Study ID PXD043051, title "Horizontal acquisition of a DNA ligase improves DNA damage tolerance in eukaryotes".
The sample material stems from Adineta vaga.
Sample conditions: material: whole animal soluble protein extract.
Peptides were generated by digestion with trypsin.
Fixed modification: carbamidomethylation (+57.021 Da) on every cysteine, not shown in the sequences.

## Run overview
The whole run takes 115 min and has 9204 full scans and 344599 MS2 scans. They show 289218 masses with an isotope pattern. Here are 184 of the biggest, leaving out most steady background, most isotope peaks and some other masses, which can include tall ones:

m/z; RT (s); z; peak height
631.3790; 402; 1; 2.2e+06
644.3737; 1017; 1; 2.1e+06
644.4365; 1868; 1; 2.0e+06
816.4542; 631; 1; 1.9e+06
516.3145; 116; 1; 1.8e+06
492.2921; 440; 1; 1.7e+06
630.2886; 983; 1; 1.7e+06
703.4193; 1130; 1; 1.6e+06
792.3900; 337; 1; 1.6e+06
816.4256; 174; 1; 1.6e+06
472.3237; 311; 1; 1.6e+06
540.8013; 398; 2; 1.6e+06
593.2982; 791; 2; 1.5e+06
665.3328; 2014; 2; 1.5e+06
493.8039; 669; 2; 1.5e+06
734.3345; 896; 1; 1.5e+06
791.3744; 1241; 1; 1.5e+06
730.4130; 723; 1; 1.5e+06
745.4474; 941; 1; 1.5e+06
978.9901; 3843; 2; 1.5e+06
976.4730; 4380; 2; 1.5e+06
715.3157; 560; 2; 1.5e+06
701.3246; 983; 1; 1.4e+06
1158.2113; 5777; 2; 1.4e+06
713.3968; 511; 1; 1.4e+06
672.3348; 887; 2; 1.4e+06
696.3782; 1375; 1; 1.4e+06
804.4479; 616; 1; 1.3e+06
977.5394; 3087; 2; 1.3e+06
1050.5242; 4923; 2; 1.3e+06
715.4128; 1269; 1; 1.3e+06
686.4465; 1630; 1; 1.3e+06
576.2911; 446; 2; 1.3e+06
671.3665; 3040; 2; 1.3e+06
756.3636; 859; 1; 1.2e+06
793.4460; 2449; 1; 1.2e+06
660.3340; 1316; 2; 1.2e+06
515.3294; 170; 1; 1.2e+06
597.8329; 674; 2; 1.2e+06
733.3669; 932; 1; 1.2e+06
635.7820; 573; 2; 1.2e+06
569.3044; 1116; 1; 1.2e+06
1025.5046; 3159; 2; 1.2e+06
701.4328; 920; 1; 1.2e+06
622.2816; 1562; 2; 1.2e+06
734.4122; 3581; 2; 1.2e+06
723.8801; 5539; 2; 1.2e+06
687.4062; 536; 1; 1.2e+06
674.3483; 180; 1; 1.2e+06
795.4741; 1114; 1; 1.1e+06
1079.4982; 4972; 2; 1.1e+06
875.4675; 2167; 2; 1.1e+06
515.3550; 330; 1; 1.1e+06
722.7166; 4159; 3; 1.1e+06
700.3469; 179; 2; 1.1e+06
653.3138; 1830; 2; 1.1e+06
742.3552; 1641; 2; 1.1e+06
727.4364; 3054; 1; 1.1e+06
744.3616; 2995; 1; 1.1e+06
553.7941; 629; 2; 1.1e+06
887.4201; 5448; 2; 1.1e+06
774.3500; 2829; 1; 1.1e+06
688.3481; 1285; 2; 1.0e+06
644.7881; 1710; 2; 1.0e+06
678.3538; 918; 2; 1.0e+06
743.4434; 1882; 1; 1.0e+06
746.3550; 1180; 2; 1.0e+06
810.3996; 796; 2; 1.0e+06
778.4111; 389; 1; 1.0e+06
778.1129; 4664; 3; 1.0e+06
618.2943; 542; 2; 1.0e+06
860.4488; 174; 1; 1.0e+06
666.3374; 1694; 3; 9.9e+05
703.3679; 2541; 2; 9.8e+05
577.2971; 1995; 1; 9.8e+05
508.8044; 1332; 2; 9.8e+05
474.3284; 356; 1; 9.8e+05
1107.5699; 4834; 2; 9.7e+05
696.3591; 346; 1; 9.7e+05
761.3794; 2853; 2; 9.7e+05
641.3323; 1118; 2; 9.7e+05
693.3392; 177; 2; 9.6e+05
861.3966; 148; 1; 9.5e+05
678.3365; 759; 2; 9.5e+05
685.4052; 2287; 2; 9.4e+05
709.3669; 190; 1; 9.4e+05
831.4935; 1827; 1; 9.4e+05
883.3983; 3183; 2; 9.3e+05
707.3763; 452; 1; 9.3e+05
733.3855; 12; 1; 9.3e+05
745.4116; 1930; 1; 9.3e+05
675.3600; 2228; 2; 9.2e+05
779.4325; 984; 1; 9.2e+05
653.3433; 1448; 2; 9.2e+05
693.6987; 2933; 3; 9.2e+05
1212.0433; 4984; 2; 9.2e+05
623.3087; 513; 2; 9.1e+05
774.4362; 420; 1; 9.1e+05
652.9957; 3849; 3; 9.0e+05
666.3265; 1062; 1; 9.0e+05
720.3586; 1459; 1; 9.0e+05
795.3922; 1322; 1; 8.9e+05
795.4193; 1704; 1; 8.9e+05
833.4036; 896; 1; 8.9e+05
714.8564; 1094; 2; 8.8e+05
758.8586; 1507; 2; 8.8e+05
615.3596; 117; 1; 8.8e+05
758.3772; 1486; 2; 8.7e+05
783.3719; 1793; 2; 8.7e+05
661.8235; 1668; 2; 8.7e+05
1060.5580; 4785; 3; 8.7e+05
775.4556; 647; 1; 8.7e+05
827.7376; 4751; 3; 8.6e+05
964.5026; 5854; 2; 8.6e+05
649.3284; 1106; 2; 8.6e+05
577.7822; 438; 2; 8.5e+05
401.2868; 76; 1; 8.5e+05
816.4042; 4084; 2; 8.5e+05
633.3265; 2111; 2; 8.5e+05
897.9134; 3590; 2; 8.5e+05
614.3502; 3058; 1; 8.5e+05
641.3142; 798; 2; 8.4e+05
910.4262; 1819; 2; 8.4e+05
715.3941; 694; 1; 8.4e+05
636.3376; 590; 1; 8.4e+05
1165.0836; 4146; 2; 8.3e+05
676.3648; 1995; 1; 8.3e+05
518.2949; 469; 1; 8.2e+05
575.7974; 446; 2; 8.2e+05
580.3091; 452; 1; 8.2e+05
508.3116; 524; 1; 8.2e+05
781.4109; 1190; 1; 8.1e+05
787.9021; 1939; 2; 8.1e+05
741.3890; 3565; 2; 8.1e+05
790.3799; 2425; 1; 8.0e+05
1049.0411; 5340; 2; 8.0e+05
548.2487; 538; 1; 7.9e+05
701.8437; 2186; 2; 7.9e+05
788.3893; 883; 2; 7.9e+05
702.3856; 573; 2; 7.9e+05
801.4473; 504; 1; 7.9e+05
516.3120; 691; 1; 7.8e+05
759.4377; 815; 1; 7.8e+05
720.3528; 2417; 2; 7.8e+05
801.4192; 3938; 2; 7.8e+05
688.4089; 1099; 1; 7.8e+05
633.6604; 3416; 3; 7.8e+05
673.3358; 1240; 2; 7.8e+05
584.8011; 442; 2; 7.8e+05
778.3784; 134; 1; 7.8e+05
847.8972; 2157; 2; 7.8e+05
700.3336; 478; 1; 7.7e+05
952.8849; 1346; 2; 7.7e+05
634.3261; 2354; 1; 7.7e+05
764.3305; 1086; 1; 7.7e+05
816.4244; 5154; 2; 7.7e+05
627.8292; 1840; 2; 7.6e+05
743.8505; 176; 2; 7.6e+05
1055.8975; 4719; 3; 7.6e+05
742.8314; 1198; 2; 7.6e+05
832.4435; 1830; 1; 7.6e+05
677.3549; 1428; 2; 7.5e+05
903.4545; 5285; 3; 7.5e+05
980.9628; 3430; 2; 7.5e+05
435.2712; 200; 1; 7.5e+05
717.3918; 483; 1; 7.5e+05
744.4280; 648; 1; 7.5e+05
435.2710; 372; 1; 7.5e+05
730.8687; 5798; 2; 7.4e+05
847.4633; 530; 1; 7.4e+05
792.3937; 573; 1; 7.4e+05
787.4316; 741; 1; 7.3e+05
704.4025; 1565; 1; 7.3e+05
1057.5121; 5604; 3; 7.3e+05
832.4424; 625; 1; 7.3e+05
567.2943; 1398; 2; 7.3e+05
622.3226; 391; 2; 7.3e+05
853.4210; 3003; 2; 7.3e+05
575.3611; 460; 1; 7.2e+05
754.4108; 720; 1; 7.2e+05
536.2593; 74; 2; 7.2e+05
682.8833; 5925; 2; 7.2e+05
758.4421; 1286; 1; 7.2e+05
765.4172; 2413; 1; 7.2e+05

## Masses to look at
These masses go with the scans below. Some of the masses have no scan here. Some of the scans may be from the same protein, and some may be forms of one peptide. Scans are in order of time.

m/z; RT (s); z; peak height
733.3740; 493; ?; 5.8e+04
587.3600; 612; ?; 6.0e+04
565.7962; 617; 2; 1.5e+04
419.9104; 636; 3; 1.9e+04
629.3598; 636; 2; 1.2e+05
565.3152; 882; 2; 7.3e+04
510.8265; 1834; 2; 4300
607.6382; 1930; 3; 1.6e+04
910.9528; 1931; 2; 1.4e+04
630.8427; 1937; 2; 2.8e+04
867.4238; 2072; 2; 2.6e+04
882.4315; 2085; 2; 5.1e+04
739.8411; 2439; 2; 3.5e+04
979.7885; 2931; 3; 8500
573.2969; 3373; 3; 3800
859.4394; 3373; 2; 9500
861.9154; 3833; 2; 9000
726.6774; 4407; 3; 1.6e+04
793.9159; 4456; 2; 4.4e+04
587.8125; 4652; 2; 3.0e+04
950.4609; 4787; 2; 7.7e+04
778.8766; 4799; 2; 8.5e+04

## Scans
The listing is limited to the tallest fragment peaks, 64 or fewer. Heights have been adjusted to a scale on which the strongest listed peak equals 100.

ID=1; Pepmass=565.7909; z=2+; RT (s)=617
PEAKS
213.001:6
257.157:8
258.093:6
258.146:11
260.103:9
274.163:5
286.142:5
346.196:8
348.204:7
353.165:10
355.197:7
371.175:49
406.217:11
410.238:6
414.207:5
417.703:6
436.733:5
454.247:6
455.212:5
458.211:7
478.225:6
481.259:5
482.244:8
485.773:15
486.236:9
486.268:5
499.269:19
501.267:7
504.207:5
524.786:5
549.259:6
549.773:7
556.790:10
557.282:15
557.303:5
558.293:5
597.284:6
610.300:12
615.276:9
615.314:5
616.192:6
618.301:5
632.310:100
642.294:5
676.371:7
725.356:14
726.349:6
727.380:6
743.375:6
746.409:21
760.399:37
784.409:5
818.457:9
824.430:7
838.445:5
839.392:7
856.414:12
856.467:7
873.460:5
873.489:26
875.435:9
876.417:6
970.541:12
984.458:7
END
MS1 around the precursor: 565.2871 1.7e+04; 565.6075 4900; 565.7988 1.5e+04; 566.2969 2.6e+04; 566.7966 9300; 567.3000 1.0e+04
Interpreted peaks: 406.217 (y3 +MQK), 632.310 (y5 +PE), 760.399 (y6 +K), 873.489 (y7 +L), 970.541 (y8 +P), 485.773 (y8++), 258.093 (b2 +CP), 371.175 (b3 +L), 499.269 (b4 +K), 725.356 (b6 +PE), 856.414 (b7 +M), 984.458 (b8 +Q), 258.146 (y2-NH3), 615.276 (y5-NH3), 743.375 (y6-NH3), 856.467 (y7-NH3), 353.165 (b3-H2O), 481.259 (b4-H2O), 482.244 (b4-NH3), 839.392 (b7-NH3), 556.790 (precursor-H2O++), 557.282 (precursor-NH3++), 355.197 (int KPE), 486.236 (int KPEM)
Suggested sequence: CPLKPEMQK - very strong, 99%
Source protein: Tyrosine specific protein phosphatases domain-containing protein (JYZ213_LOCUS246, A0A813MQC0, Adineta steineri)

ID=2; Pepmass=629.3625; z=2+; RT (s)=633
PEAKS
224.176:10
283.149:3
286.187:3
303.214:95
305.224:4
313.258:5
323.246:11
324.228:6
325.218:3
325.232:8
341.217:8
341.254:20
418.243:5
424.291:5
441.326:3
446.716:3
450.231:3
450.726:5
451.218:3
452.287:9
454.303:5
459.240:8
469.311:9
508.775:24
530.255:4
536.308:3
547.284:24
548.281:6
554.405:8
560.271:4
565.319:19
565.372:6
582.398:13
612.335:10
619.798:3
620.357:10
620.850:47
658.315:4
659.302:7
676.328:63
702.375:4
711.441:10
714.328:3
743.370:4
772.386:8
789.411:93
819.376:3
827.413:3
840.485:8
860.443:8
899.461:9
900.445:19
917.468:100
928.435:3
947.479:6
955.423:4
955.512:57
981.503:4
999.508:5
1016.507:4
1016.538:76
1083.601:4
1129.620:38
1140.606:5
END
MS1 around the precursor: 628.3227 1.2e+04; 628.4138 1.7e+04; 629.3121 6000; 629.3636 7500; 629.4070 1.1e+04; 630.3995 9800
Interpreted peaks: 303.214 (y2 +KR), 418.243 (y3 +D), 547.284 (y4 +E), 676.328 (y5 +E), 789.411 (y6 +L), 917.468 (y7 +Q), 459.240 (y7++), 1016.538 (y8 +V), 508.775 (y8++), 1129.620 (y9 +L), 565.319 (y9++), 341.254 (b3 +KLV), 469.311 (b4 +Q), 582.398 (b5 +L), 711.441 (b6 +E), 840.485 (b7 +E), 955.512 (b8 +D), 1083.601 (b9 +K), 286.187 (y2-NH3), 530.255 (y4-NH3), 658.315 (y5-H2O), 659.302 (y5-NH3), 772.386 (y6-NH3), 899.461 (y7-H2O), 900.445 (y7-NH3), 450.231 (y7-H2O++), 450.726 (y7-NH3++), 999.508 (y8-NH3), 224.176 (b2-H2O), 323.246 (b3-H2O), 324.228 (b3-NH3), 452.287 (b4-NH3), 565.372 (b5-NH3), 313.258 (a3), 554.405 (a5), 620.357 (precursor-H2O++), 620.850 (precursor-NH3++), 341.217 (int LVQ), 454.303 (int LVQL)
Suggested sequence: KLVQLEEDKR - very strong, 99%
Source protein: a variant or close relative of 33 kDa inner dynein arm light chain, axonemal (EDS130_LOCUS3191, A0A814X930, Adineta ricciae)

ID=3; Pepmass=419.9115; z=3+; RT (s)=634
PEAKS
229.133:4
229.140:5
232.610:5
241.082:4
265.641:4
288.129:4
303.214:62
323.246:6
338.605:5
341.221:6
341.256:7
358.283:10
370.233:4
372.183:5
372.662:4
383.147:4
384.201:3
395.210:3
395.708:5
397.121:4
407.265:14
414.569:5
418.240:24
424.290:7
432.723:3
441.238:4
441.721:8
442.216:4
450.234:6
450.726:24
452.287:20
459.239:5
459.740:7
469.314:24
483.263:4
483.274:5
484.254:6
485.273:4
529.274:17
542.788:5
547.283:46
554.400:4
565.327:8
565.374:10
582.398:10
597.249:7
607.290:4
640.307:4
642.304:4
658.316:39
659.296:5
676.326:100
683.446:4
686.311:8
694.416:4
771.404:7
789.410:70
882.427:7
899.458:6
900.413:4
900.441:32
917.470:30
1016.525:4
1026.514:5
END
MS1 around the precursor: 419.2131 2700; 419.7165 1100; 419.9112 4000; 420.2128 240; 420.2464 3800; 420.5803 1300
The same neutral mass as scan 2, in a different charge state and at about the same time. The peaks in common include scan 2's b5, y2, y3, y4, y5, y6, y7 and y7++.
Interpreted peaks: 303.214 (y2 +KR), 418.240 (y3 +D), 547.283 (y4 +E), 676.326 (y5 +E), 789.410 (y6 +L), 395.210 (y6++), 917.470 (y7 +Q), 459.239 (y7++), 341.256 (b3 +KLV), 469.314 (b4 +Q), 582.398 (b5 +L), 529.274 (y4-H2O), 658.316 (y5-H2O), 659.296 (y5-NH3), 771.404 (y6-H2O), 899.458 (y7-H2O), 900.441 (y7-NH3), 450.234 (y7-H2O++), 450.726 (y7-NH3++), 323.246 (b3-H2O), 452.287 (b4-NH3), 565.374 (b5-NH3), 694.416 (b6-NH3), 554.400 (a5), 341.221 (int LVQ)
Suggested sequence: KLVQLEEDKR - very strong, 99%
Source protein: a variant or close relative of 33 kDa inner dynein arm light chain, axonemal (EDS130_LOCUS3191, A0A814X930, Adineta ricciae)

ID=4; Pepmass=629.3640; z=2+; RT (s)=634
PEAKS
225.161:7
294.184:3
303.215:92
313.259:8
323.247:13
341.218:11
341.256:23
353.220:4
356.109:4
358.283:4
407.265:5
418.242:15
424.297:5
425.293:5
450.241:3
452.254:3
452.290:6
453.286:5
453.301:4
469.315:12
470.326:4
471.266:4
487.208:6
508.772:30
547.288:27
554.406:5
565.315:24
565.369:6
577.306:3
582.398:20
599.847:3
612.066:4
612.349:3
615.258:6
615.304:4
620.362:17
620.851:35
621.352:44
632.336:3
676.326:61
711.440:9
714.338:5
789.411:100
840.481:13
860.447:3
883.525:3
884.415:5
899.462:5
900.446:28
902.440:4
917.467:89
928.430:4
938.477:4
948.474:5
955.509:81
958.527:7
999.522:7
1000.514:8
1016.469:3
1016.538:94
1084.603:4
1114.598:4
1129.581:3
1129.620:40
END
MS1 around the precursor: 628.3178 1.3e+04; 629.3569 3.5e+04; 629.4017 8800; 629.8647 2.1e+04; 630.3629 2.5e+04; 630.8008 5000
The same neutral mass as scan 3, in a different charge state and at about the same time. The peaks in common include scan 3's b4, b5, y2, y3, y4, y5, y6 and y7.
Interpreted peaks: 303.215 (y2 +KR), 418.242 (y3 +D), 547.288 (y4 +E), 676.326 (y5 +E), 789.411 (y6 +L), 917.467 (y7 +Q), 1016.538 (y8 +V), 508.772 (y8++), 1129.620 (y9 +L), 565.315 (y9++), 341.256 (b3 +KLV), 469.315 (b4 +Q), 582.398 (b5 +L), 711.440 (b6 +E), 840.481 (b7 +E), 955.509 (b8 +D), 899.462 (y7-H2O), 900.446 (y7-NH3), 999.522 (y8-NH3), 225.161 (b2-NH3), 323.247 (b3-H2O), 452.290 (b4-NH3), 565.369 (b5-NH3), 938.477 (b8-NH3), 313.259 (a3), 554.406 (a5), 620.362 (precursor-H2O++), 620.851 (precursor-NH3++), 341.218 (int LVQ), 621.352 (precursor-NH3++ 13C)
Suggested sequence: KLVQLEEDKR - very strong, 99%
Source protein: a variant or close relative of 33 kDa inner dynein arm light chain, axonemal (EDS130_LOCUS3191, A0A814X930, Adineta ricciae)

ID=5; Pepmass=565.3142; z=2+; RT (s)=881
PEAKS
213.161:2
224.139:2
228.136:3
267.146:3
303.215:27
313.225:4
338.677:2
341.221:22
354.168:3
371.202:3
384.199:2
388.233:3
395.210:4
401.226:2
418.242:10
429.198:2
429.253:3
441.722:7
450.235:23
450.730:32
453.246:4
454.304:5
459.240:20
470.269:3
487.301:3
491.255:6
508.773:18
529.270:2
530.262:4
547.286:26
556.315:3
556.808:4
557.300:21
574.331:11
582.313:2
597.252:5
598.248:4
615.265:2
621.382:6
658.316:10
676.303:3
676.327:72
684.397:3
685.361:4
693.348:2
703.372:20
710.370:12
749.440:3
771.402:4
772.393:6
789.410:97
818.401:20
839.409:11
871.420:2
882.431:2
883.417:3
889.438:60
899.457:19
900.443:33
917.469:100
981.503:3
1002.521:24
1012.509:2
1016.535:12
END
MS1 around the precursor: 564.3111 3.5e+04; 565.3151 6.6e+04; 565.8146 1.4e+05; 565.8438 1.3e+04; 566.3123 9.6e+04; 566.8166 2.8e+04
Compared with scan 2, the neutral mass is about 128.10 Da lighter. Shared peaks include scan 2's y3, y4, y5, y6, y7, y7++, y8 and y8++. Shifted by that mass: scan 2's b3 to 213.161 (b2 here), b4 to 341.221 (b3 here), b5 to 454.304 (b4 here).
Interpreted peaks: 303.215 (y2 +KR), 418.242 (y3 +D), 547.286 (y4 +E), 676.327 (y5 +E), 789.410 (y6 +L), 395.210 (y6++), 917.469 (y7 +Q), 459.240 (y7++), 1016.535 (y8 +V), 508.773 (y8++), 213.161 (b2 +LV), 341.221 (b3 +Q), 454.304 (b4 +L), 529.270 (y4-H2O), 530.262 (y4-NH3), 658.316 (y5-H2O), 771.402 (y6-H2O), 772.393 (y6-NH3), 899.457 (y7-H2O), 900.443 (y7-NH3), 450.235 (y7-H2O++), 450.730 (y7-NH3++), 313.225 (a3), 556.315 (precursor-H2O++), 556.808 (precursor-NH3++), 228.136 (int VQ)
Suggested sequence: LVQLEEDKR - very strong, 99%
Source protein: a variant or close relative of 33 kDa inner dynein arm light chain, axonemal (EDS130_LOCUS3191, A0A814X930, Adineta ricciae)

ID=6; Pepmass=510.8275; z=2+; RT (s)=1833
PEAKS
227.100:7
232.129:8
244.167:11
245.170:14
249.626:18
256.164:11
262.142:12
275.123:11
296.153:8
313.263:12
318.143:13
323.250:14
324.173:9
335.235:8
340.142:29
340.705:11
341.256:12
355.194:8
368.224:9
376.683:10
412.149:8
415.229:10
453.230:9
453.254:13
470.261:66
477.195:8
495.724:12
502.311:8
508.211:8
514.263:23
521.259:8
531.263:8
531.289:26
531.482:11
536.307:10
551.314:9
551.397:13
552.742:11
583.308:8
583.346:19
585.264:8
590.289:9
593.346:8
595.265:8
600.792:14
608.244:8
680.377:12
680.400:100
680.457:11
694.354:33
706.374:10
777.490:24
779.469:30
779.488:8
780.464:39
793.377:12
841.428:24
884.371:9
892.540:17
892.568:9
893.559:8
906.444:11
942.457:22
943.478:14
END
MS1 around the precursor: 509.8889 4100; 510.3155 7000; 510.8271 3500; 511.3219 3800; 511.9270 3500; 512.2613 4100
Interpreted peaks: 244.167 (y2 +PK), 470.261 (y4 +PE), 583.346 (y5 +L), 680.400 (y6 +P), 340.705 (y6++), 779.469 (y7 +V), 341.256 (b3 +KLV), 551.397 (b5 +PL), 777.490 (b7 +PE), 355.194 (y3-H2O), 453.230 (y4-NH3), 323.250 (b3-H2O), 313.263 (a3), 502.311 (precursor-NH3++)
Suggested sequence: KLVPLPEPK - weak, 50% / KLVPIPEPK - weak, 50%
Source protein: Uncharacterized protein (EDS130_LOCUS8764, A0A816GGE3, Adineta ricciae)

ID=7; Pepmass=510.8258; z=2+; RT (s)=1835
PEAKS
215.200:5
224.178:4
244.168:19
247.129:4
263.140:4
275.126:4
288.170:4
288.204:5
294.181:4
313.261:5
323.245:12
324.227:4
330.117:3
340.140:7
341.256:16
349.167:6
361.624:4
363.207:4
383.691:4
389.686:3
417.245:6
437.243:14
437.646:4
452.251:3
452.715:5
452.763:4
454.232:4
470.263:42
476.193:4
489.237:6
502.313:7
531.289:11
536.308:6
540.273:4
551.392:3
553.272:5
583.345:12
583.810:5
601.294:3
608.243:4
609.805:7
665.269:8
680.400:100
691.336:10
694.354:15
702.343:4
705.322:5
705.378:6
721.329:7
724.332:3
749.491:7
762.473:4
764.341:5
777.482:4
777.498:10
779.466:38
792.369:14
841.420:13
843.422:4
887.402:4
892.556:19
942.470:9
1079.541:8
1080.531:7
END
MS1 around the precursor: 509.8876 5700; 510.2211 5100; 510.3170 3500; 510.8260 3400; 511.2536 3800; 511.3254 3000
Interpreted peaks: 244.168 (y2 +PK), 470.263 (y4 +PE), 583.345 (y5 +L), 680.400 (y6 +P), 779.466 (y7 +V), 892.556 (y8 +L), 341.256 (b3 +KLV), 551.392 (b5 +PL), 777.482 (b7 +PE), 452.251 (y4-H2O), 224.178 (b2-H2O), 323.245 (b3-H2O), 324.227 (b3-NH3), 313.261 (a3), 749.491 (a7), 502.313 (precursor-NH3++), 437.243 (int PLPE)
Suggested sequence: KLVPLPEPK - weak, 50% / KLVPIPEPK - weak, 50%
Source protein: Uncharacterized protein (EDS130_LOCUS8764, A0A816GGE3, Adineta ricciae)

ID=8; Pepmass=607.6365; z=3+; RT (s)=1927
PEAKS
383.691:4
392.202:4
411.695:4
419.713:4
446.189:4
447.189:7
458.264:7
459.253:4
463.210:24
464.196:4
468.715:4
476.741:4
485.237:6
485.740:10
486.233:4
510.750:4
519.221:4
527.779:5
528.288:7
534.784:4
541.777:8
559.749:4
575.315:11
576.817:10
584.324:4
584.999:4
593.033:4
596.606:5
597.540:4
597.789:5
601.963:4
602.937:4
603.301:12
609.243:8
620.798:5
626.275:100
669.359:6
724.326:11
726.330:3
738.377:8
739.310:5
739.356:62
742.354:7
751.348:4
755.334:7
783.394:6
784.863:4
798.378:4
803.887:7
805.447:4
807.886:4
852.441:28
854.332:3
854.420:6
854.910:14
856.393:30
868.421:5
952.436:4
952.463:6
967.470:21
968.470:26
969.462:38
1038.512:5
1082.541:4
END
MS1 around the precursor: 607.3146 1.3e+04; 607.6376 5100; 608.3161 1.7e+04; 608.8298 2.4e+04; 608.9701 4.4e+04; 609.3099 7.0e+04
Interpreted peaks: 463.210 (y3 +CQR), 626.275 (y4 +Y), 739.356 (y5 +L), 852.441 (y6 +L), 967.470 (y7 +D), 1038.512 (y8 +A), 803.887 (y13++), 458.264 (b4), 669.359 (b6 +PN), 783.394 (b7 +N), 392.202 (b7++), 969.462 (b9 +AD), 485.237 (b9++), 1082.541 (b10 +L), 541.777 (b10++), 446.189 (y3-NH3), 609.243 (y4-NH3), 510.750 (y8-H2O++), 383.691 (b7-NH3++), 952.436 (b9-NH3), 751.348 (b13-NH3++), 601.963 (precursor-NH3+++)
Suggested sequence: ITKDPNNADLLYCQR - very strong, 99%
Source protein: 33 kDa inner dynein arm light chain, axonemal (EDS130_LOCUS3191, A0A814X930, Adineta ricciae)

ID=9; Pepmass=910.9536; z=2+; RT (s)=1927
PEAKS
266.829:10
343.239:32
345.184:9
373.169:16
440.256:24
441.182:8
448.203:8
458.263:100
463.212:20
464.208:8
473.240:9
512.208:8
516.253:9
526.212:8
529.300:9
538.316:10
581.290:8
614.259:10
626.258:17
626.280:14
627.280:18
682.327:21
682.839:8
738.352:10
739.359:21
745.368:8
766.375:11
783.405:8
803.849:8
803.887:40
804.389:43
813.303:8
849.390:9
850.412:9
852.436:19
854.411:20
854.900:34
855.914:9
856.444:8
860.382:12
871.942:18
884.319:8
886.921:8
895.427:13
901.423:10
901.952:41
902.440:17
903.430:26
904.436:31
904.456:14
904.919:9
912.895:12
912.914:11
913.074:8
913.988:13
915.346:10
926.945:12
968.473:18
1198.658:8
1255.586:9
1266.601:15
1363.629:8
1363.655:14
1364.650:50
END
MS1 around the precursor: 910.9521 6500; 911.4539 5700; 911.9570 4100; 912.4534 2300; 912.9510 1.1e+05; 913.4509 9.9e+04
The same neutral mass as scan 8, in a different charge state and at about the same time. The peaks in common include that scan's b4, b7, y3, y4, y5, y6 and y13++.
Interpreted peaks: 463.212 (y3 +CQR), 626.280 (y4 +Y), 739.359 (y5 +L), 852.436 (y6 +L), 1266.601 (y10), 1363.655 (y11 +P), 682.327 (y11++), 803.887 (y13++ +KD), 854.411 (y14++ +T), 343.239 (b3 +ITK), 458.263 (b4 +D), 783.405 (b7 +PNN), 440.256 (b4-H2O), 766.375 (b7-NH3), 901.952 (precursor-H2O++), 902.440 (precursor-NH3++), 804.389 (y13++ 13C)
Suggested sequence: ITKDPNNADLLYCQR - very strong, 99%
Source protein: 33 kDa inner dynein arm light chain, axonemal (EDS130_LOCUS3191, A0A814X930, Adineta ricciae)

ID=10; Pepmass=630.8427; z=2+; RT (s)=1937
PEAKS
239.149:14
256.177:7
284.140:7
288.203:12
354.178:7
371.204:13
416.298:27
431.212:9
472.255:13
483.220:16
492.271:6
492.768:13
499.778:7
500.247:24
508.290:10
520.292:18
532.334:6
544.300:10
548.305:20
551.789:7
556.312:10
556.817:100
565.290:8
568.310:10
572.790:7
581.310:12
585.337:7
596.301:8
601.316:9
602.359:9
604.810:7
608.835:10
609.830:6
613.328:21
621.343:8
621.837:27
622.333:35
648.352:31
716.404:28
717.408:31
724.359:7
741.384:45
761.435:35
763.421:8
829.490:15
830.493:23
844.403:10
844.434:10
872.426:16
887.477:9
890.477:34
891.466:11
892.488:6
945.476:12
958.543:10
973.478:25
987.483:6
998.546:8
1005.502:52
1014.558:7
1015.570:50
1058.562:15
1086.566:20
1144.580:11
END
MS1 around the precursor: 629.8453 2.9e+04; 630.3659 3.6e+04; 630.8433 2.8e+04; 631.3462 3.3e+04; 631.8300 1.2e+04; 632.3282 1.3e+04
Interpreted peaks: 288.203 (y2 +LR), 520.292 (y4 +MT), 648.352 (y5 +Q), 761.435 (y6 +L), 890.477 (y7 +E), 1005.502 (y8 +D), 581.310 (y9++ +R), 256.177 (b2 +VR), 371.204 (b3 +D), 500.247 (b4 +E), 613.328 (b5 +L), 741.384 (b6 +Q), 872.426 (b7 +M), 973.478 (b8 +T), 1086.566 (b9 +L), 1144.580 (y9-NH3), 572.790 (y9-NH3++), 239.149 (b2-NH3), 354.178 (b3-NH3), 483.220 (b4-NH3), 596.301 (b5-NH3), 724.359 (b6-NH3), 472.255 (a4), 585.337 (a5), 844.434 (a7), 1058.562 (a9), 621.837 (precursor-H2O++), 622.333 (precursor-NH3++)
Suggested sequence: VRDELQMTLR - very strong, 99%
Source protein: 33 kDa inner dynein arm light chain, axonemal (EDS130_LOCUS3191, A0A814X930, Adineta ricciae)
Likely interfering peptide: FPGQLNADLRK/2 at m/z 629.85, with 416.298 (y3), 602.359 (y5), 716.404 (y6), 829.490 (y7)

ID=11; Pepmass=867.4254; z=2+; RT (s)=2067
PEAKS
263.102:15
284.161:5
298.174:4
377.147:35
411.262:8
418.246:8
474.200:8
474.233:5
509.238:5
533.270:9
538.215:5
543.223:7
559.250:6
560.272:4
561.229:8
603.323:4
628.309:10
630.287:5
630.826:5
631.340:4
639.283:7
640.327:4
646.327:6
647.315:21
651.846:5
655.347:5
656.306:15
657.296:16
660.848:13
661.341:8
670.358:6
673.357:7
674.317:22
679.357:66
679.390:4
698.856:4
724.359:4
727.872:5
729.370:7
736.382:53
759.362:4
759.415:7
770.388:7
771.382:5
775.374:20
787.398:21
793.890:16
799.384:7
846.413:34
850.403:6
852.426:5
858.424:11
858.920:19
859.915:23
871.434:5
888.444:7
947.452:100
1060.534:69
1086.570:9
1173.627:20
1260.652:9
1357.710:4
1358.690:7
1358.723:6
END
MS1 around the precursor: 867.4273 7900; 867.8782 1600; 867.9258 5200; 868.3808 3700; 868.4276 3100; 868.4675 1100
Interpreted peaks: 418.246 (y3 +KDR), 533.270 (y4 +D), 647.315 (y5 +N), 775.374 (y6 +Q), 846.413 (y7 +A), 947.452 (y8 +T), 474.233 (y8++), 1060.534 (y9 +I), 1173.627 (y10 +L), 1260.652 (y11 +S), 630.826 (y11++), 1357.710 (y12 +P), 679.357 (y12++), 736.382 (y13++ +N), 793.890 (y14++ +D), 263.102 (b2 +FD), 377.147 (b3 +N), 474.200 (b4 +P), 561.229 (b5 +S), 674.317 (b6 +L), 787.398 (b7 +I), 888.444 (b8 +T), 630.287 (y5-NH3), 670.358 (y12-H2O++), 727.872 (y13-NH3++), 543.223 (b5-H2O), 656.306 (b6-H2O), 657.296 (b6-NH3), 871.434 (b8-NH3), 858.424 (precursor-H2O++), 858.920 (precursor-NH3++), 298.174 (int PSL), 411.262 (int PSLI), 1358.723 (y12 13C)
Suggested sequence: FDNPSLITAQNDKDR - very strong, 99%
Source protein: a variant or close relative of 33 kDa inner dynein arm light chain, axonemal (EDS130_LOCUS3191, A0A814X930, Adineta ricciae)

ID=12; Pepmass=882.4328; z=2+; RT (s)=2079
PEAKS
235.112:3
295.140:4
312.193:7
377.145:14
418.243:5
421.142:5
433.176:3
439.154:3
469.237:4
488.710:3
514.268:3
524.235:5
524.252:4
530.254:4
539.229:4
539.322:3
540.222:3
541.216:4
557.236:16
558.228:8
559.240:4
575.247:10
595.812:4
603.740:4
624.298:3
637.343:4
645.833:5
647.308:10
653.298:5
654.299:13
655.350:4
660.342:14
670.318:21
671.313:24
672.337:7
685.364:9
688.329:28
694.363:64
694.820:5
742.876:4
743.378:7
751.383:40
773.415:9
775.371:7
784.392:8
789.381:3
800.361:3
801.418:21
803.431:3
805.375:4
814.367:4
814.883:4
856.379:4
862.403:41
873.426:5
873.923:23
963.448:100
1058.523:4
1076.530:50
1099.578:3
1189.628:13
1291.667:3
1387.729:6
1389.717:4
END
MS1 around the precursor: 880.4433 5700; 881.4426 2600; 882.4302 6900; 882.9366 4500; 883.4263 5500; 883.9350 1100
Interpreted peaks: 418.243 (y3 +KDR), 647.308 (y5 +ND), 775.371 (y6 +Q), 862.403 (y7 +S), 963.448 (y8 +T), 1076.530 (y9 +I), 1189.628 (y10 +L), 645.833 (y11++ +T), 1387.729 (y12 +P), 694.363 (y12++), 751.383 (y13++ +N), 377.145 (b3 +FDN), 575.247 (b5 +PT), 688.329 (b6 +L), 801.418 (b7 +I), 1058.523 (y9-H2O), 530.254 (y9-NH3++), 685.364 (y12-H2O++), 742.876 (y13-NH3++), 557.236 (b5-H2O), 558.228 (b5-NH3), 670.318 (b6-H2O), 671.313 (b6-NH3), 784.392 (b7-NH3), 235.112 (a2), 773.415 (a7), 873.426 (precursor-H2O++), 873.923 (precursor-NH3++), 312.193 (int PTL), 743.378 (y13-NH3++ 13C)
Suggested sequence: FDNPTLITSQNDKDR - very strong, 99%
Source protein: 33 kDa inner dynein arm light chain, axonemal (EDS130_LOCUS3191, A0A814X930, Adineta ricciae)

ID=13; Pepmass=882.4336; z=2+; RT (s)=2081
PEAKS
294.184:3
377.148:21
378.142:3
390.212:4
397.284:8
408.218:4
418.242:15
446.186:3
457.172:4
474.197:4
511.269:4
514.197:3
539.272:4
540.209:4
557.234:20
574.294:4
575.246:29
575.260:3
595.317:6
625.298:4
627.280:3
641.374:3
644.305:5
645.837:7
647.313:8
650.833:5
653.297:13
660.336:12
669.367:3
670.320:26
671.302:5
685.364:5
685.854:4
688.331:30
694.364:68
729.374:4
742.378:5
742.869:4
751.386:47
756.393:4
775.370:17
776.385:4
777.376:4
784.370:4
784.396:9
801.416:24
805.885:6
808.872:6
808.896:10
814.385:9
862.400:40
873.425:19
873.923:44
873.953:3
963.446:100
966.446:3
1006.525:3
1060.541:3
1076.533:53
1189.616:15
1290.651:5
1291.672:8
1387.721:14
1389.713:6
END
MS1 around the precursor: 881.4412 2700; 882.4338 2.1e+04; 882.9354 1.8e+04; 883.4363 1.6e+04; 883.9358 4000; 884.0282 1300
Same precursor as scan 12 and at about the same time. Recurring here: that scan's y7, y8, y9, y10, y11++, y12, y12++ and y13++.
Interpreted peaks: 418.242 (y3 +KDR), 647.313 (y5 +ND), 775.370 (y6 +Q), 862.400 (y7 +S), 963.446 (y8 +T), 1076.533 (y9 +I), 1189.616 (y10 +L), 595.317 (y10++), 645.837 (y11++ +T), 1387.721 (y12 +P), 694.364 (y12++), 751.386 (y13++ +N), 808.896 (y14++ +D), 377.148 (b3 +FDN), 474.197 (b4 +P), 575.246 (b5 +T), 688.331 (b6 +L), 801.416 (b7 +I), 685.364 (y12-H2O++), 685.854 (y12-NH3++), 742.378 (y13-H2O++), 742.869 (y13-NH3++), 457.172 (b4-NH3), 557.234 (b5-H2O), 670.320 (b6-H2O), 671.302 (b6-NH3), 784.396 (b7-NH3), 660.336 (a6), 873.425 (precursor-H2O++), 873.923 (precursor-NH3++)
Suggested sequence: FDNPTLITSQNDKDR - very strong, 99%
Source protein: 33 kDa inner dynein arm light chain, axonemal (EDS130_LOCUS3191, A0A814X930, Adineta ricciae)

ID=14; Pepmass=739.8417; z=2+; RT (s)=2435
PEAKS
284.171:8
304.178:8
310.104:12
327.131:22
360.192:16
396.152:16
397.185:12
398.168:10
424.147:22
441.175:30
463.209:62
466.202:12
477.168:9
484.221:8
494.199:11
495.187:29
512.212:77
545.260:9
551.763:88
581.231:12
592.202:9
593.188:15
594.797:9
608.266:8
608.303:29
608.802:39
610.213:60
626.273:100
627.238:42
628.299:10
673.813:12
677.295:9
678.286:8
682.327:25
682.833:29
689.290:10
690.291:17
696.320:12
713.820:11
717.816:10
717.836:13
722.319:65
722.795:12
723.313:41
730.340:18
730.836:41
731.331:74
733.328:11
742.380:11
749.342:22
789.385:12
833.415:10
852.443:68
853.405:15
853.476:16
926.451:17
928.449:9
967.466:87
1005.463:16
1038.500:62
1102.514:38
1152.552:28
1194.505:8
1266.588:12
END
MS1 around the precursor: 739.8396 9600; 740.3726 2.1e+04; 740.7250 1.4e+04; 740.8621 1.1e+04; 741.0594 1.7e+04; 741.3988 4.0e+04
Against scan 8, the neutral mass is about 342.22 Da lighter. Shared peaks include that scan's y3, y4, y6, y7 and y8. Shifted by that mass: scan 8's b6 to 327.131 (b3 here), b7 to 441.175 (b4 here), b9 to 627.238 (b6 here).
Interpreted peaks: 463.209 (y3 +CQR), 626.273 (y4 +Y), 852.443 (y6 +LL), 967.466 (y7 +D), 1038.500 (y8 +A), 1152.552 (y9 +N), 1266.588 (y10 +N), 682.327 (y11++ +P), 327.131 (b3 +DPN), 441.175 (b4 +N), 512.212 (b5 +A), 627.238 (b6 +D), 853.405 (b8 +LL), 608.266 (y4-H2O), 673.813 (y11-NH3++), 310.104 (b3-NH3), 424.147 (b4-NH3), 494.199 (b5-H2O), 495.187 (b5-NH3), 610.213 (b6-NH3), 722.319 (b7-H2O), 730.836 (precursor-H2O++), 731.331 (precursor-NH3++), 397.185 (int PNNA), 682.833 (y11++ 13C)
Suggested sequence: DPNNADLLYCQR - very strong, 99%
Source protein: 33 kDa inner dynein arm light chain, axonemal (EDS130_LOCUS3191, A0A814X930, Adineta ricciae)

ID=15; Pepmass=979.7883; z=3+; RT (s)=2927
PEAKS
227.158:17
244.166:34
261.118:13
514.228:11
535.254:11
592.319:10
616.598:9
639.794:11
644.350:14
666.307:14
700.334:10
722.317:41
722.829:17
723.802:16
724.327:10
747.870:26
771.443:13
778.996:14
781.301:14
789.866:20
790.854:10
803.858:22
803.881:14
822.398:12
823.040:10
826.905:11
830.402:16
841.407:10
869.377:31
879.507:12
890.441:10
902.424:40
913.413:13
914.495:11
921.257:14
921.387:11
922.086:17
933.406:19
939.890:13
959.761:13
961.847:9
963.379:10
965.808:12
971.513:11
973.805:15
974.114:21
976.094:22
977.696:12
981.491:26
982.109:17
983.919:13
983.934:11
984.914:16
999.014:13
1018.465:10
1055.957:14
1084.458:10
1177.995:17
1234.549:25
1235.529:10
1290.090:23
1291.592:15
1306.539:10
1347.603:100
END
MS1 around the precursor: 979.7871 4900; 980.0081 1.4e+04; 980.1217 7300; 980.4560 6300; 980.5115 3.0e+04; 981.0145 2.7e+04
Interpreted peaks: no assignments
Suggested sequence: no reliable match

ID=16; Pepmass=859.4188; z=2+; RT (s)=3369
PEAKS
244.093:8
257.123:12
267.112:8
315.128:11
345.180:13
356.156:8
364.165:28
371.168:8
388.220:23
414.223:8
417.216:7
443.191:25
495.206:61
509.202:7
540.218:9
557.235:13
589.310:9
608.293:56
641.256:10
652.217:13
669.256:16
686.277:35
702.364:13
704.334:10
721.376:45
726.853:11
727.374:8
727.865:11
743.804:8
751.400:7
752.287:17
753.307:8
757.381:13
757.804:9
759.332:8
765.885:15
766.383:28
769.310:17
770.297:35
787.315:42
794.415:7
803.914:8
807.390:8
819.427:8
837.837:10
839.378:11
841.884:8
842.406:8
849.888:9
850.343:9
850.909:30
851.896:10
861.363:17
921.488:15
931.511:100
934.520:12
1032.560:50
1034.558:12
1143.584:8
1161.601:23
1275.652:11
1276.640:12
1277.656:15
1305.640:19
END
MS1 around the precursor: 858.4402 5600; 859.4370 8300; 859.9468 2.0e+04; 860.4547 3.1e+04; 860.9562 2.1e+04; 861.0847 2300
Interpreted peaks: 364.165 (y3 +GCK), 495.206 (y4 +M), 608.293 (y5 +L), 721.376 (y6 +L), 931.511 (y8 +PI), 1032.560 (y9 +T), 1161.601 (y10 +E), 1275.652 (y11 +N), 702.364 (y12++ +Q), 766.383 (y13++ +Q), 315.128 (b3 +ADQ), 443.191 (b4 +Q), 557.235 (b5 +N), 686.277 (b6 +E), 787.315 (b7 +T), 704.334 (y6-NH3), 1143.584 (y10-H2O), 757.381 (y13-H2O++), 669.256 (b6-NH3), 769.310 (b7-H2O), 770.297 (b7-NH3), 759.332 (a7), 850.909 (precursor-NH3++), 244.093 (int DQ), 257.123 (int QQ), 371.168 (int QQN)
Suggested sequence: ADQQNETPILLMGCK - very strong, 99%
Source protein: GTP-binding protein Di-Ras2 (EDS130_LOCUS10634, A0A814ATS5, Adineta ricciae)

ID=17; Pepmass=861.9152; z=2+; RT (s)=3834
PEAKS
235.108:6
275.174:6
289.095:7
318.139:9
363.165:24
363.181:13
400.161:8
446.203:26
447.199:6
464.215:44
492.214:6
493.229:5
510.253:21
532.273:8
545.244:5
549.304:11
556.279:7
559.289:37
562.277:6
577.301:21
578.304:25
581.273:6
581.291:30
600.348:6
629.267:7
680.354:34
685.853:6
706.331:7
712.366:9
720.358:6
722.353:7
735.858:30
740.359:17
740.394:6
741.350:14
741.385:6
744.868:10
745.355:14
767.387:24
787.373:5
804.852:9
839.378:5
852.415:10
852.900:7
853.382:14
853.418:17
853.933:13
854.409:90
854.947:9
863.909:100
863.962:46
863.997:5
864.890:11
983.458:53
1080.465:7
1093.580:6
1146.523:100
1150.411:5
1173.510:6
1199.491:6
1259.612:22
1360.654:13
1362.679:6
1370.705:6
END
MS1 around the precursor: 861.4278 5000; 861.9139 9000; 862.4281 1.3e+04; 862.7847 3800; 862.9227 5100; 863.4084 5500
Interpreted peaks: 363.181 (y3 +GMR), 510.253 (y4 +F), 581.291 (y5 +A), 680.354 (y6 +V), 767.387 (y7 +S), 854.409 (y8 +S), 983.458 (y9 +E), 1146.523 (y10 +Y), 1259.612 (y11 +L), 744.868 (y13++ +QT), 235.108 (b2 +AY), 363.165 (b3 +Q), 464.215 (b4 +T), 577.301 (b5 +L), 740.359 (b6 +Y), 1360.654 (b12), 493.229 (y4-NH3), 735.858 (y13-H2O++), 446.203 (b4-H2O), 559.289 (b5-H2O), 722.353 (b6-H2O), 549.304 (a5), 712.366 (a6), 852.900 (precursor-H2O++), 853.382 (precursor-NH3++)
Suggested sequence: AYQTLYESSVAFGMR - very strong, 99%
Source protein: 33 kDa inner dynein arm light chain, axonemal (EDS130_LOCUS3191, A0A814X930, Adineta ricciae)

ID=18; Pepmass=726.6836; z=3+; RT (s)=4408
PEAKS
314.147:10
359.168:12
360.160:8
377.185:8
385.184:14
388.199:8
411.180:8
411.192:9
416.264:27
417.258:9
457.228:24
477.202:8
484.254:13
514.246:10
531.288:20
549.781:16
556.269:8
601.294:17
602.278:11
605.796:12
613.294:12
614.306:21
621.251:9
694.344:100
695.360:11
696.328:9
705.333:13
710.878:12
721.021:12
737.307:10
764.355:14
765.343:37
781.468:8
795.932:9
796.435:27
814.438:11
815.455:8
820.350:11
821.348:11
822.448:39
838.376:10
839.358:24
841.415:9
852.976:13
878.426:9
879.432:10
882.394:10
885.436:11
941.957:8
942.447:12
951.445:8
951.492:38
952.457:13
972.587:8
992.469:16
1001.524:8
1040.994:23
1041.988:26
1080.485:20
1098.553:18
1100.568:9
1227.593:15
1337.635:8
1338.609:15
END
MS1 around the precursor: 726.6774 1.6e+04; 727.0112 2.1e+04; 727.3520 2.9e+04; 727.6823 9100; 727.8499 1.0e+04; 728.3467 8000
Interpreted peaks: 416.264 (y3 +QIR), 531.288 (y4 +D), 694.344 (y5 +Y), 822.448 (y6 +K), 951.492 (y7 +E), 1098.553 (y8 +F), 549.781 (y8++), 1227.593 (y9 +E), 614.306 (y9++), 941.957 (y14++), 992.469 (y15++ +T), 1040.994 (y16++ +P), 411.192 (b4), 737.307 (b6 +YY), 838.376 (b7 +T), 951.445 (b8 +L), 1080.485 (b9 +E), 605.796 (y9-NH3++), 820.350 (b7-H2O), 1338.609 (b11-H2O), 721.021 (precursor-NH3+++), 821.348 (b7-H2O 13C)
Suggested sequence: PPTDYYTLEFEKYDQIR - very strong, 99%
Source protein: Uncharacterized protein (EDS130_LOCUS8764, A0A816GGE3, Adineta ricciae)

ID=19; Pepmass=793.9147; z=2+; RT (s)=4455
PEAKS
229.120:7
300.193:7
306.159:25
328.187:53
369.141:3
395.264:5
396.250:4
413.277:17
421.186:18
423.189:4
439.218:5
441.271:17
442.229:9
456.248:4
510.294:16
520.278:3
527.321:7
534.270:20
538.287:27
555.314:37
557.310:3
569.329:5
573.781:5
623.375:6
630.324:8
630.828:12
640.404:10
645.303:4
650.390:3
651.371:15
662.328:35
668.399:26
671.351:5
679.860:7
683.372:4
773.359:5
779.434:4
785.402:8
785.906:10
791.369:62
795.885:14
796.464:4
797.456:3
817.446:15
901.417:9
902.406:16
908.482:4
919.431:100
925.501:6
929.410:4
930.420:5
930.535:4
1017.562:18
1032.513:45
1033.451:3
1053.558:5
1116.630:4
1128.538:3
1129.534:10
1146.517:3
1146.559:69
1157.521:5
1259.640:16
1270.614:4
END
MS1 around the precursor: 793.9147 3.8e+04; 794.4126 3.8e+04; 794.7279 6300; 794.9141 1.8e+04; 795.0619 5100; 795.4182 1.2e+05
Interpreted peaks: 306.159 (y2 +MR), 421.186 (y3 +D), 534.270 (y4 +L), 662.328 (y5 +Q), 791.369 (y6 +E), 919.431 (y7 +Q), 1032.513 (y8 +L), 1146.559 (y9 +N), 573.781 (y9++), 1259.640 (y10 +I), 630.324 (y10++), 679.860 (y11++ +V), 229.120 (b2 +LD), 328.187 (b3 +V), 441.271 (b4 +I), 555.314 (b5 +N), 668.399 (b6 +L), 796.464 (b7 +Q), 925.501 (b8 +E), 1053.558 (b9 +Q), 645.303 (y5-NH3), 773.359 (y6-H2O), 901.417 (y7-H2O), 902.406 (y7-NH3), 1128.538 (y9-H2O), 1129.534 (y9-NH3), 671.351 (y11-NH3++), 538.287 (b5-NH3), 650.390 (b6-H2O), 651.371 (b6-NH3), 779.434 (b7-NH3), 300.193 (a3), 413.277 (a4), 527.321 (a5), 640.404 (a6), 785.402 (precursor-NH3++), 442.229 (int DVIN), 630.828 (y10++ 13C), 785.906 (precursor-NH3++ 13C)
Suggested sequence: LDVINLQEQLDMR - very strong, 99%
Source protein: 33 kDa inner dynein arm light chain, axonemal (EDS130_LOCUS3191, A0A814X930, Adineta ricciae)

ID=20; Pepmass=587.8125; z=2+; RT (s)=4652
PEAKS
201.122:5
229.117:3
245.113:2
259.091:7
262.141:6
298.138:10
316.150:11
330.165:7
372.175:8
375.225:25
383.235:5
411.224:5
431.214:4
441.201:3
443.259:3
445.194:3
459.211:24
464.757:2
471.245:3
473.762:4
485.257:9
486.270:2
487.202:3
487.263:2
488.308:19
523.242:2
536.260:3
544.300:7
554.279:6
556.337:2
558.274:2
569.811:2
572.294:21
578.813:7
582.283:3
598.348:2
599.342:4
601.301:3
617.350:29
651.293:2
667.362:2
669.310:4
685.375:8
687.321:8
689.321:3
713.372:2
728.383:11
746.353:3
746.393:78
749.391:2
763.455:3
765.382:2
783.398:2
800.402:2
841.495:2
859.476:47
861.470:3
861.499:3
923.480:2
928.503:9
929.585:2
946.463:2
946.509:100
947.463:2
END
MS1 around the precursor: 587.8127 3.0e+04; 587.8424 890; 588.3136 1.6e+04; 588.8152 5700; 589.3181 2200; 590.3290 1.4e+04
Interpreted peaks: 262.141 (y2 +DK), 375.225 (y3 +L), 488.308 (y4 +I), 617.350 (y5 +E), 746.393 (y6 +E), 859.476 (y7 +L), 946.509 (y8 +S), 473.762 (y8++), 229.117 (b2 +DL), 316.150 (b3 +S), 558.274 (b5 +LE), 687.321 (b6 +E), 800.402 (b7 +I), 245.113 (y2-NH3), 599.342 (y5-H2O), 728.383 (y6-H2O), 928.503 (y8-H2O), 464.757 (y8-H2O++), 298.138 (b3-H2O), 411.224 (b4-H2O), 669.310 (b6-H2O), 201.122 (a2), 578.813 (precursor-H2O++), 259.091 (int EE), 330.165 (int SLE), 372.175 (int LEE), 459.211 (int SLEE), 471.245 (int EILD), 485.257 (int LEEI)
Suggested sequence: DLSLEEILDK - very strong, 99%
Source protein: 33 kDa inner dynein arm light chain, axonemal (EDS130_LOCUS3191, A0A814X930, Adineta ricciae)

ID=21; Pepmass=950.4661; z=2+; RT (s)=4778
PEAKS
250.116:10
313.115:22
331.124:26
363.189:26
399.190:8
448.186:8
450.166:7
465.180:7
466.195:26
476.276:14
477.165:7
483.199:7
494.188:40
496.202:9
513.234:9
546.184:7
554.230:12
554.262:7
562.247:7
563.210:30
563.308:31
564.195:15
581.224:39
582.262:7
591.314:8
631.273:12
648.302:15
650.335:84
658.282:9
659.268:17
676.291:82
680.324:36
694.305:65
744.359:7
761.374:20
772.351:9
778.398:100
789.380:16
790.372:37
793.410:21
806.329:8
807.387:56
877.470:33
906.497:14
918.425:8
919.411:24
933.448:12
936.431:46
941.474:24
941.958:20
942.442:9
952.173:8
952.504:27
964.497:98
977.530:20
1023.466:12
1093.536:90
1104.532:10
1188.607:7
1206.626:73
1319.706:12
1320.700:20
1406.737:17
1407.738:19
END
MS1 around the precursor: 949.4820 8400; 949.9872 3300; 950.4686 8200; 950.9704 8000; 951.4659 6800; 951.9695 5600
Interpreted peaks: no assignments
Suggested sequence: not identified

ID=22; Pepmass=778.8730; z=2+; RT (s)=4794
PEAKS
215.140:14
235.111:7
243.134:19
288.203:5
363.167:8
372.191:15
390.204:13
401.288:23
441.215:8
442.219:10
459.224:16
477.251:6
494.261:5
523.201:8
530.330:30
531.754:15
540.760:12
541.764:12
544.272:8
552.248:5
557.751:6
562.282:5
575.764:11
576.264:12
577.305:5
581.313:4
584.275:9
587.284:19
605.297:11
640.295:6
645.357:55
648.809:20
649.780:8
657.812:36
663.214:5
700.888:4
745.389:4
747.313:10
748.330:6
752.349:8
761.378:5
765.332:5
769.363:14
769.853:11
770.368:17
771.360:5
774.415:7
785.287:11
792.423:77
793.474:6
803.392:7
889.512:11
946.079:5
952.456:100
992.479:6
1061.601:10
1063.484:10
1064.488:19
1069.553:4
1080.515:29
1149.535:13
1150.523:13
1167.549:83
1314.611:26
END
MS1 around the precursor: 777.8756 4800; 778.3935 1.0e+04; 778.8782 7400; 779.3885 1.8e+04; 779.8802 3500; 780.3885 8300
Interpreted peaks: 288.203 (y2 +IR), 401.288 (y3 +L), 530.330 (y4 +E), 645.357 (y5 +D), 792.423 (y6 +F), 952.456 (y7 +C), 1080.515 (y8 +Q), 540.760 (y8++), 1167.549 (y9 +S), 584.275 (y9++), 1314.611 (y10 +F), 657.812 (y10++), 243.134 (b2 +EL), 390.204 (b3 +F), 605.297 (b5 +SQ), 765.332 (b6 +C), 774.415 (y6-H2O), 1063.484 (y8-NH3), 531.754 (y8-H2O++), 1149.535 (y9-H2O), 1150.523 (y9-NH3), 575.764 (y9-NH3++), 648.809 (y10-H2O++), 372.191 (b3-H2O), 459.224 (b4-H2O), 587.284 (b5-H2O), 747.313 (b6-H2O), 215.140 (a2), 770.368 (precursor-NH3++), 363.167 (int FSQ), 523.201 (int FSQC), 576.264 (y9-NH3++ 13C)
Suggested sequence: ELFSQCFDELIR - very strong, 99%
Source protein: 33 kDa inner dynein arm light chain, axonemal (EDS130_LOCUS3191, A0A814X930, Adineta ricciae)

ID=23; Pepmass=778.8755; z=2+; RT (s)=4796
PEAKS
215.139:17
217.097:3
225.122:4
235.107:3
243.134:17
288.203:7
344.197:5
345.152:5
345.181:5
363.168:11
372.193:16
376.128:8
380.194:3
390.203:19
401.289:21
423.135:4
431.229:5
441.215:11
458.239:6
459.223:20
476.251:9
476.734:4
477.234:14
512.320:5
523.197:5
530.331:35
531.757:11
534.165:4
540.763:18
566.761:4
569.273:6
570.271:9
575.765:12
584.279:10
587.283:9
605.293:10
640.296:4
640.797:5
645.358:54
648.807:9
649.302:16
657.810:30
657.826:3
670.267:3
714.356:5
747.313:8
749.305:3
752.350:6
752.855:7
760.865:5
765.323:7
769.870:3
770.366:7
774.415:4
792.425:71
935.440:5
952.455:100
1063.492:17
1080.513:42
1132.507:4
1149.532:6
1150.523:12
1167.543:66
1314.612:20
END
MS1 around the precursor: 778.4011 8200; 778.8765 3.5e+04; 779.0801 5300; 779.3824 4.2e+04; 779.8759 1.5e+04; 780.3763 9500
Same precursor as scan 22 and at about the same time. Shared peaks include that scan's y6, y7, y8, y8++, y9, y9++, y10 and y10++.
Interpreted peaks: 288.203 (y2 +IR), 401.289 (y3 +L), 530.331 (y4 +E), 645.358 (y5 +D), 792.425 (y6 +F), 952.455 (y7 +C), 476.734 (y7++), 1080.513 (y8 +Q), 540.763 (y8++), 1167.543 (y9 +S), 584.279 (y9++), 1314.612 (y10 +F), 657.810 (y10++), 714.356 (y11++ +L), 243.134 (b2 +EL), 390.203 (b3 +F), 477.234 (b4 +S), 605.293 (b5 +Q), 765.323 (b6 +C), 512.320 (y4-H2O), 774.415 (y6-H2O), 935.440 (y7-NH3), 1063.492 (y8-NH3), 531.757 (y8-H2O++), 1149.532 (y9-H2O), 1150.523 (y9-NH3), 575.765 (y9-NH3++), 648.807 (y10-H2O++), 649.302 (y10-NH3++), 225.122 (b2-H2O), 372.193 (b3-H2O), 459.223 (b4-H2O), 587.283 (b5-H2O), 747.313 (b6-H2O), 215.139 (a2), 769.870 (precursor-H2O++), 770.366 (precursor-NH3++), 217.097 (int FS-H2O), 235.107 (int FS), 363.168 (int FSQ), 376.128 (int SQC), 423.135 (int CFD), 476.251 (int LFSQ), 523.197 (int FSQC)
Suggested sequence: ELFSQCFDELIR - very strong, 99%
Source protein: 33 kDa inner dynein arm light chain, axonemal (EDS130_LOCUS3191, A0A814X930, Adineta ricciae)

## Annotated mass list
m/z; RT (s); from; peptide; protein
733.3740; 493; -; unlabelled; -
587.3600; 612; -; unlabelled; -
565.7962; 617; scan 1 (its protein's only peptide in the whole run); CPLKPEMQK; Tyrosine specific protein phosphatases domain-containing protein (A0A813MQC0) (rests on one peptide)
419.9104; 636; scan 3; KLVQLEEDKR; a variant or close relative of 33 kDa inner dynein arm light chain, axonemal (A0A814X930)
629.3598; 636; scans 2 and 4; KLVQLEEDKR; a variant or close relative of 33 kDa inner dynein arm light chain, axonemal (A0A814X930)
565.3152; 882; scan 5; LVQLEEDKR; a variant or close relative of 33 kDa inner dynein arm light chain, axonemal (A0A814X930)
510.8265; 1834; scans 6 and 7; KLVPLPEPK (I or L uncertain); Uncharacterized protein (A0A816GGE3)
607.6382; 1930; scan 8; ITKDPNNADLLYCQR; 33 kDa inner dynein arm light chain, axonemal (A0A814X930)
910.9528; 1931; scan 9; ITKDPNNADLLYCQR; 33 kDa inner dynein arm light chain, axonemal (A0A814X930)
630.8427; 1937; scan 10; VRDELQMTLR; 33 kDa inner dynein arm light chain, axonemal (A0A814X930)
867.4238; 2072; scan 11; FDNPSLITAQNDKDR; a variant or close relative of 33 kDa inner dynein arm light chain, axonemal (A0A814X930)
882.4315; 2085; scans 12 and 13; FDNPTLITSQNDKDR; 33 kDa inner dynein arm light chain, axonemal (A0A814X930)
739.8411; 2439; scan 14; DPNNADLLYCQR; 33 kDa inner dynein arm light chain, axonemal (A0A814X930)
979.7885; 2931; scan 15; unlabelled; -
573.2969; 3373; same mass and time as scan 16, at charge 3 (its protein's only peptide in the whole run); ADQQNETPILLMGCK; GTP-binding protein Di-Ras2 (A0A814ATS5) (rests on one peptide)
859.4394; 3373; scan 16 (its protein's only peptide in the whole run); ADQQNETPILLMGCK; GTP-binding protein Di-Ras2 (A0A814ATS5) (rests on one peptide)
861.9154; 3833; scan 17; AYQTLYESSVAFGMR; 33 kDa inner dynein arm light chain, axonemal (A0A814X930)
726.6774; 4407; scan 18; PPTDYYTLEFEKYDQIR; Uncharacterized protein (A0A816GGE3)
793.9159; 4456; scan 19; LDVINLQEQLDMR; 33 kDa inner dynein arm light chain, axonemal (A0A814X930)
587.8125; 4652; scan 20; DLSLEEILDK; 33 kDa inner dynein arm light chain, axonemal (A0A814X930)
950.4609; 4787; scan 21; unlabelled; -
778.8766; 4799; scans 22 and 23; ELFSQCFDELIR; 33 kDa inner dynein arm light chain, axonemal (A0A814X930)

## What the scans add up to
- Scans 2, 3, 4, 5, 8, 9, 10, 11, 12, 13, 14, 17, 19, 20, 22 and 23: 11 peptides of 33 kDa inner dynein arm light chain, axonemal (EDS130_LOCUS3191, A0A814X930, Adineta ricciae) or of its close relatives.
- Scans 6, 7 and 18: 2 peptides of Uncharacterized protein (EDS130_LOCUS8764, A0A816GGE3, Adineta ricciae). These scans cover residues 38-54 and 83-91 of its 132 residues.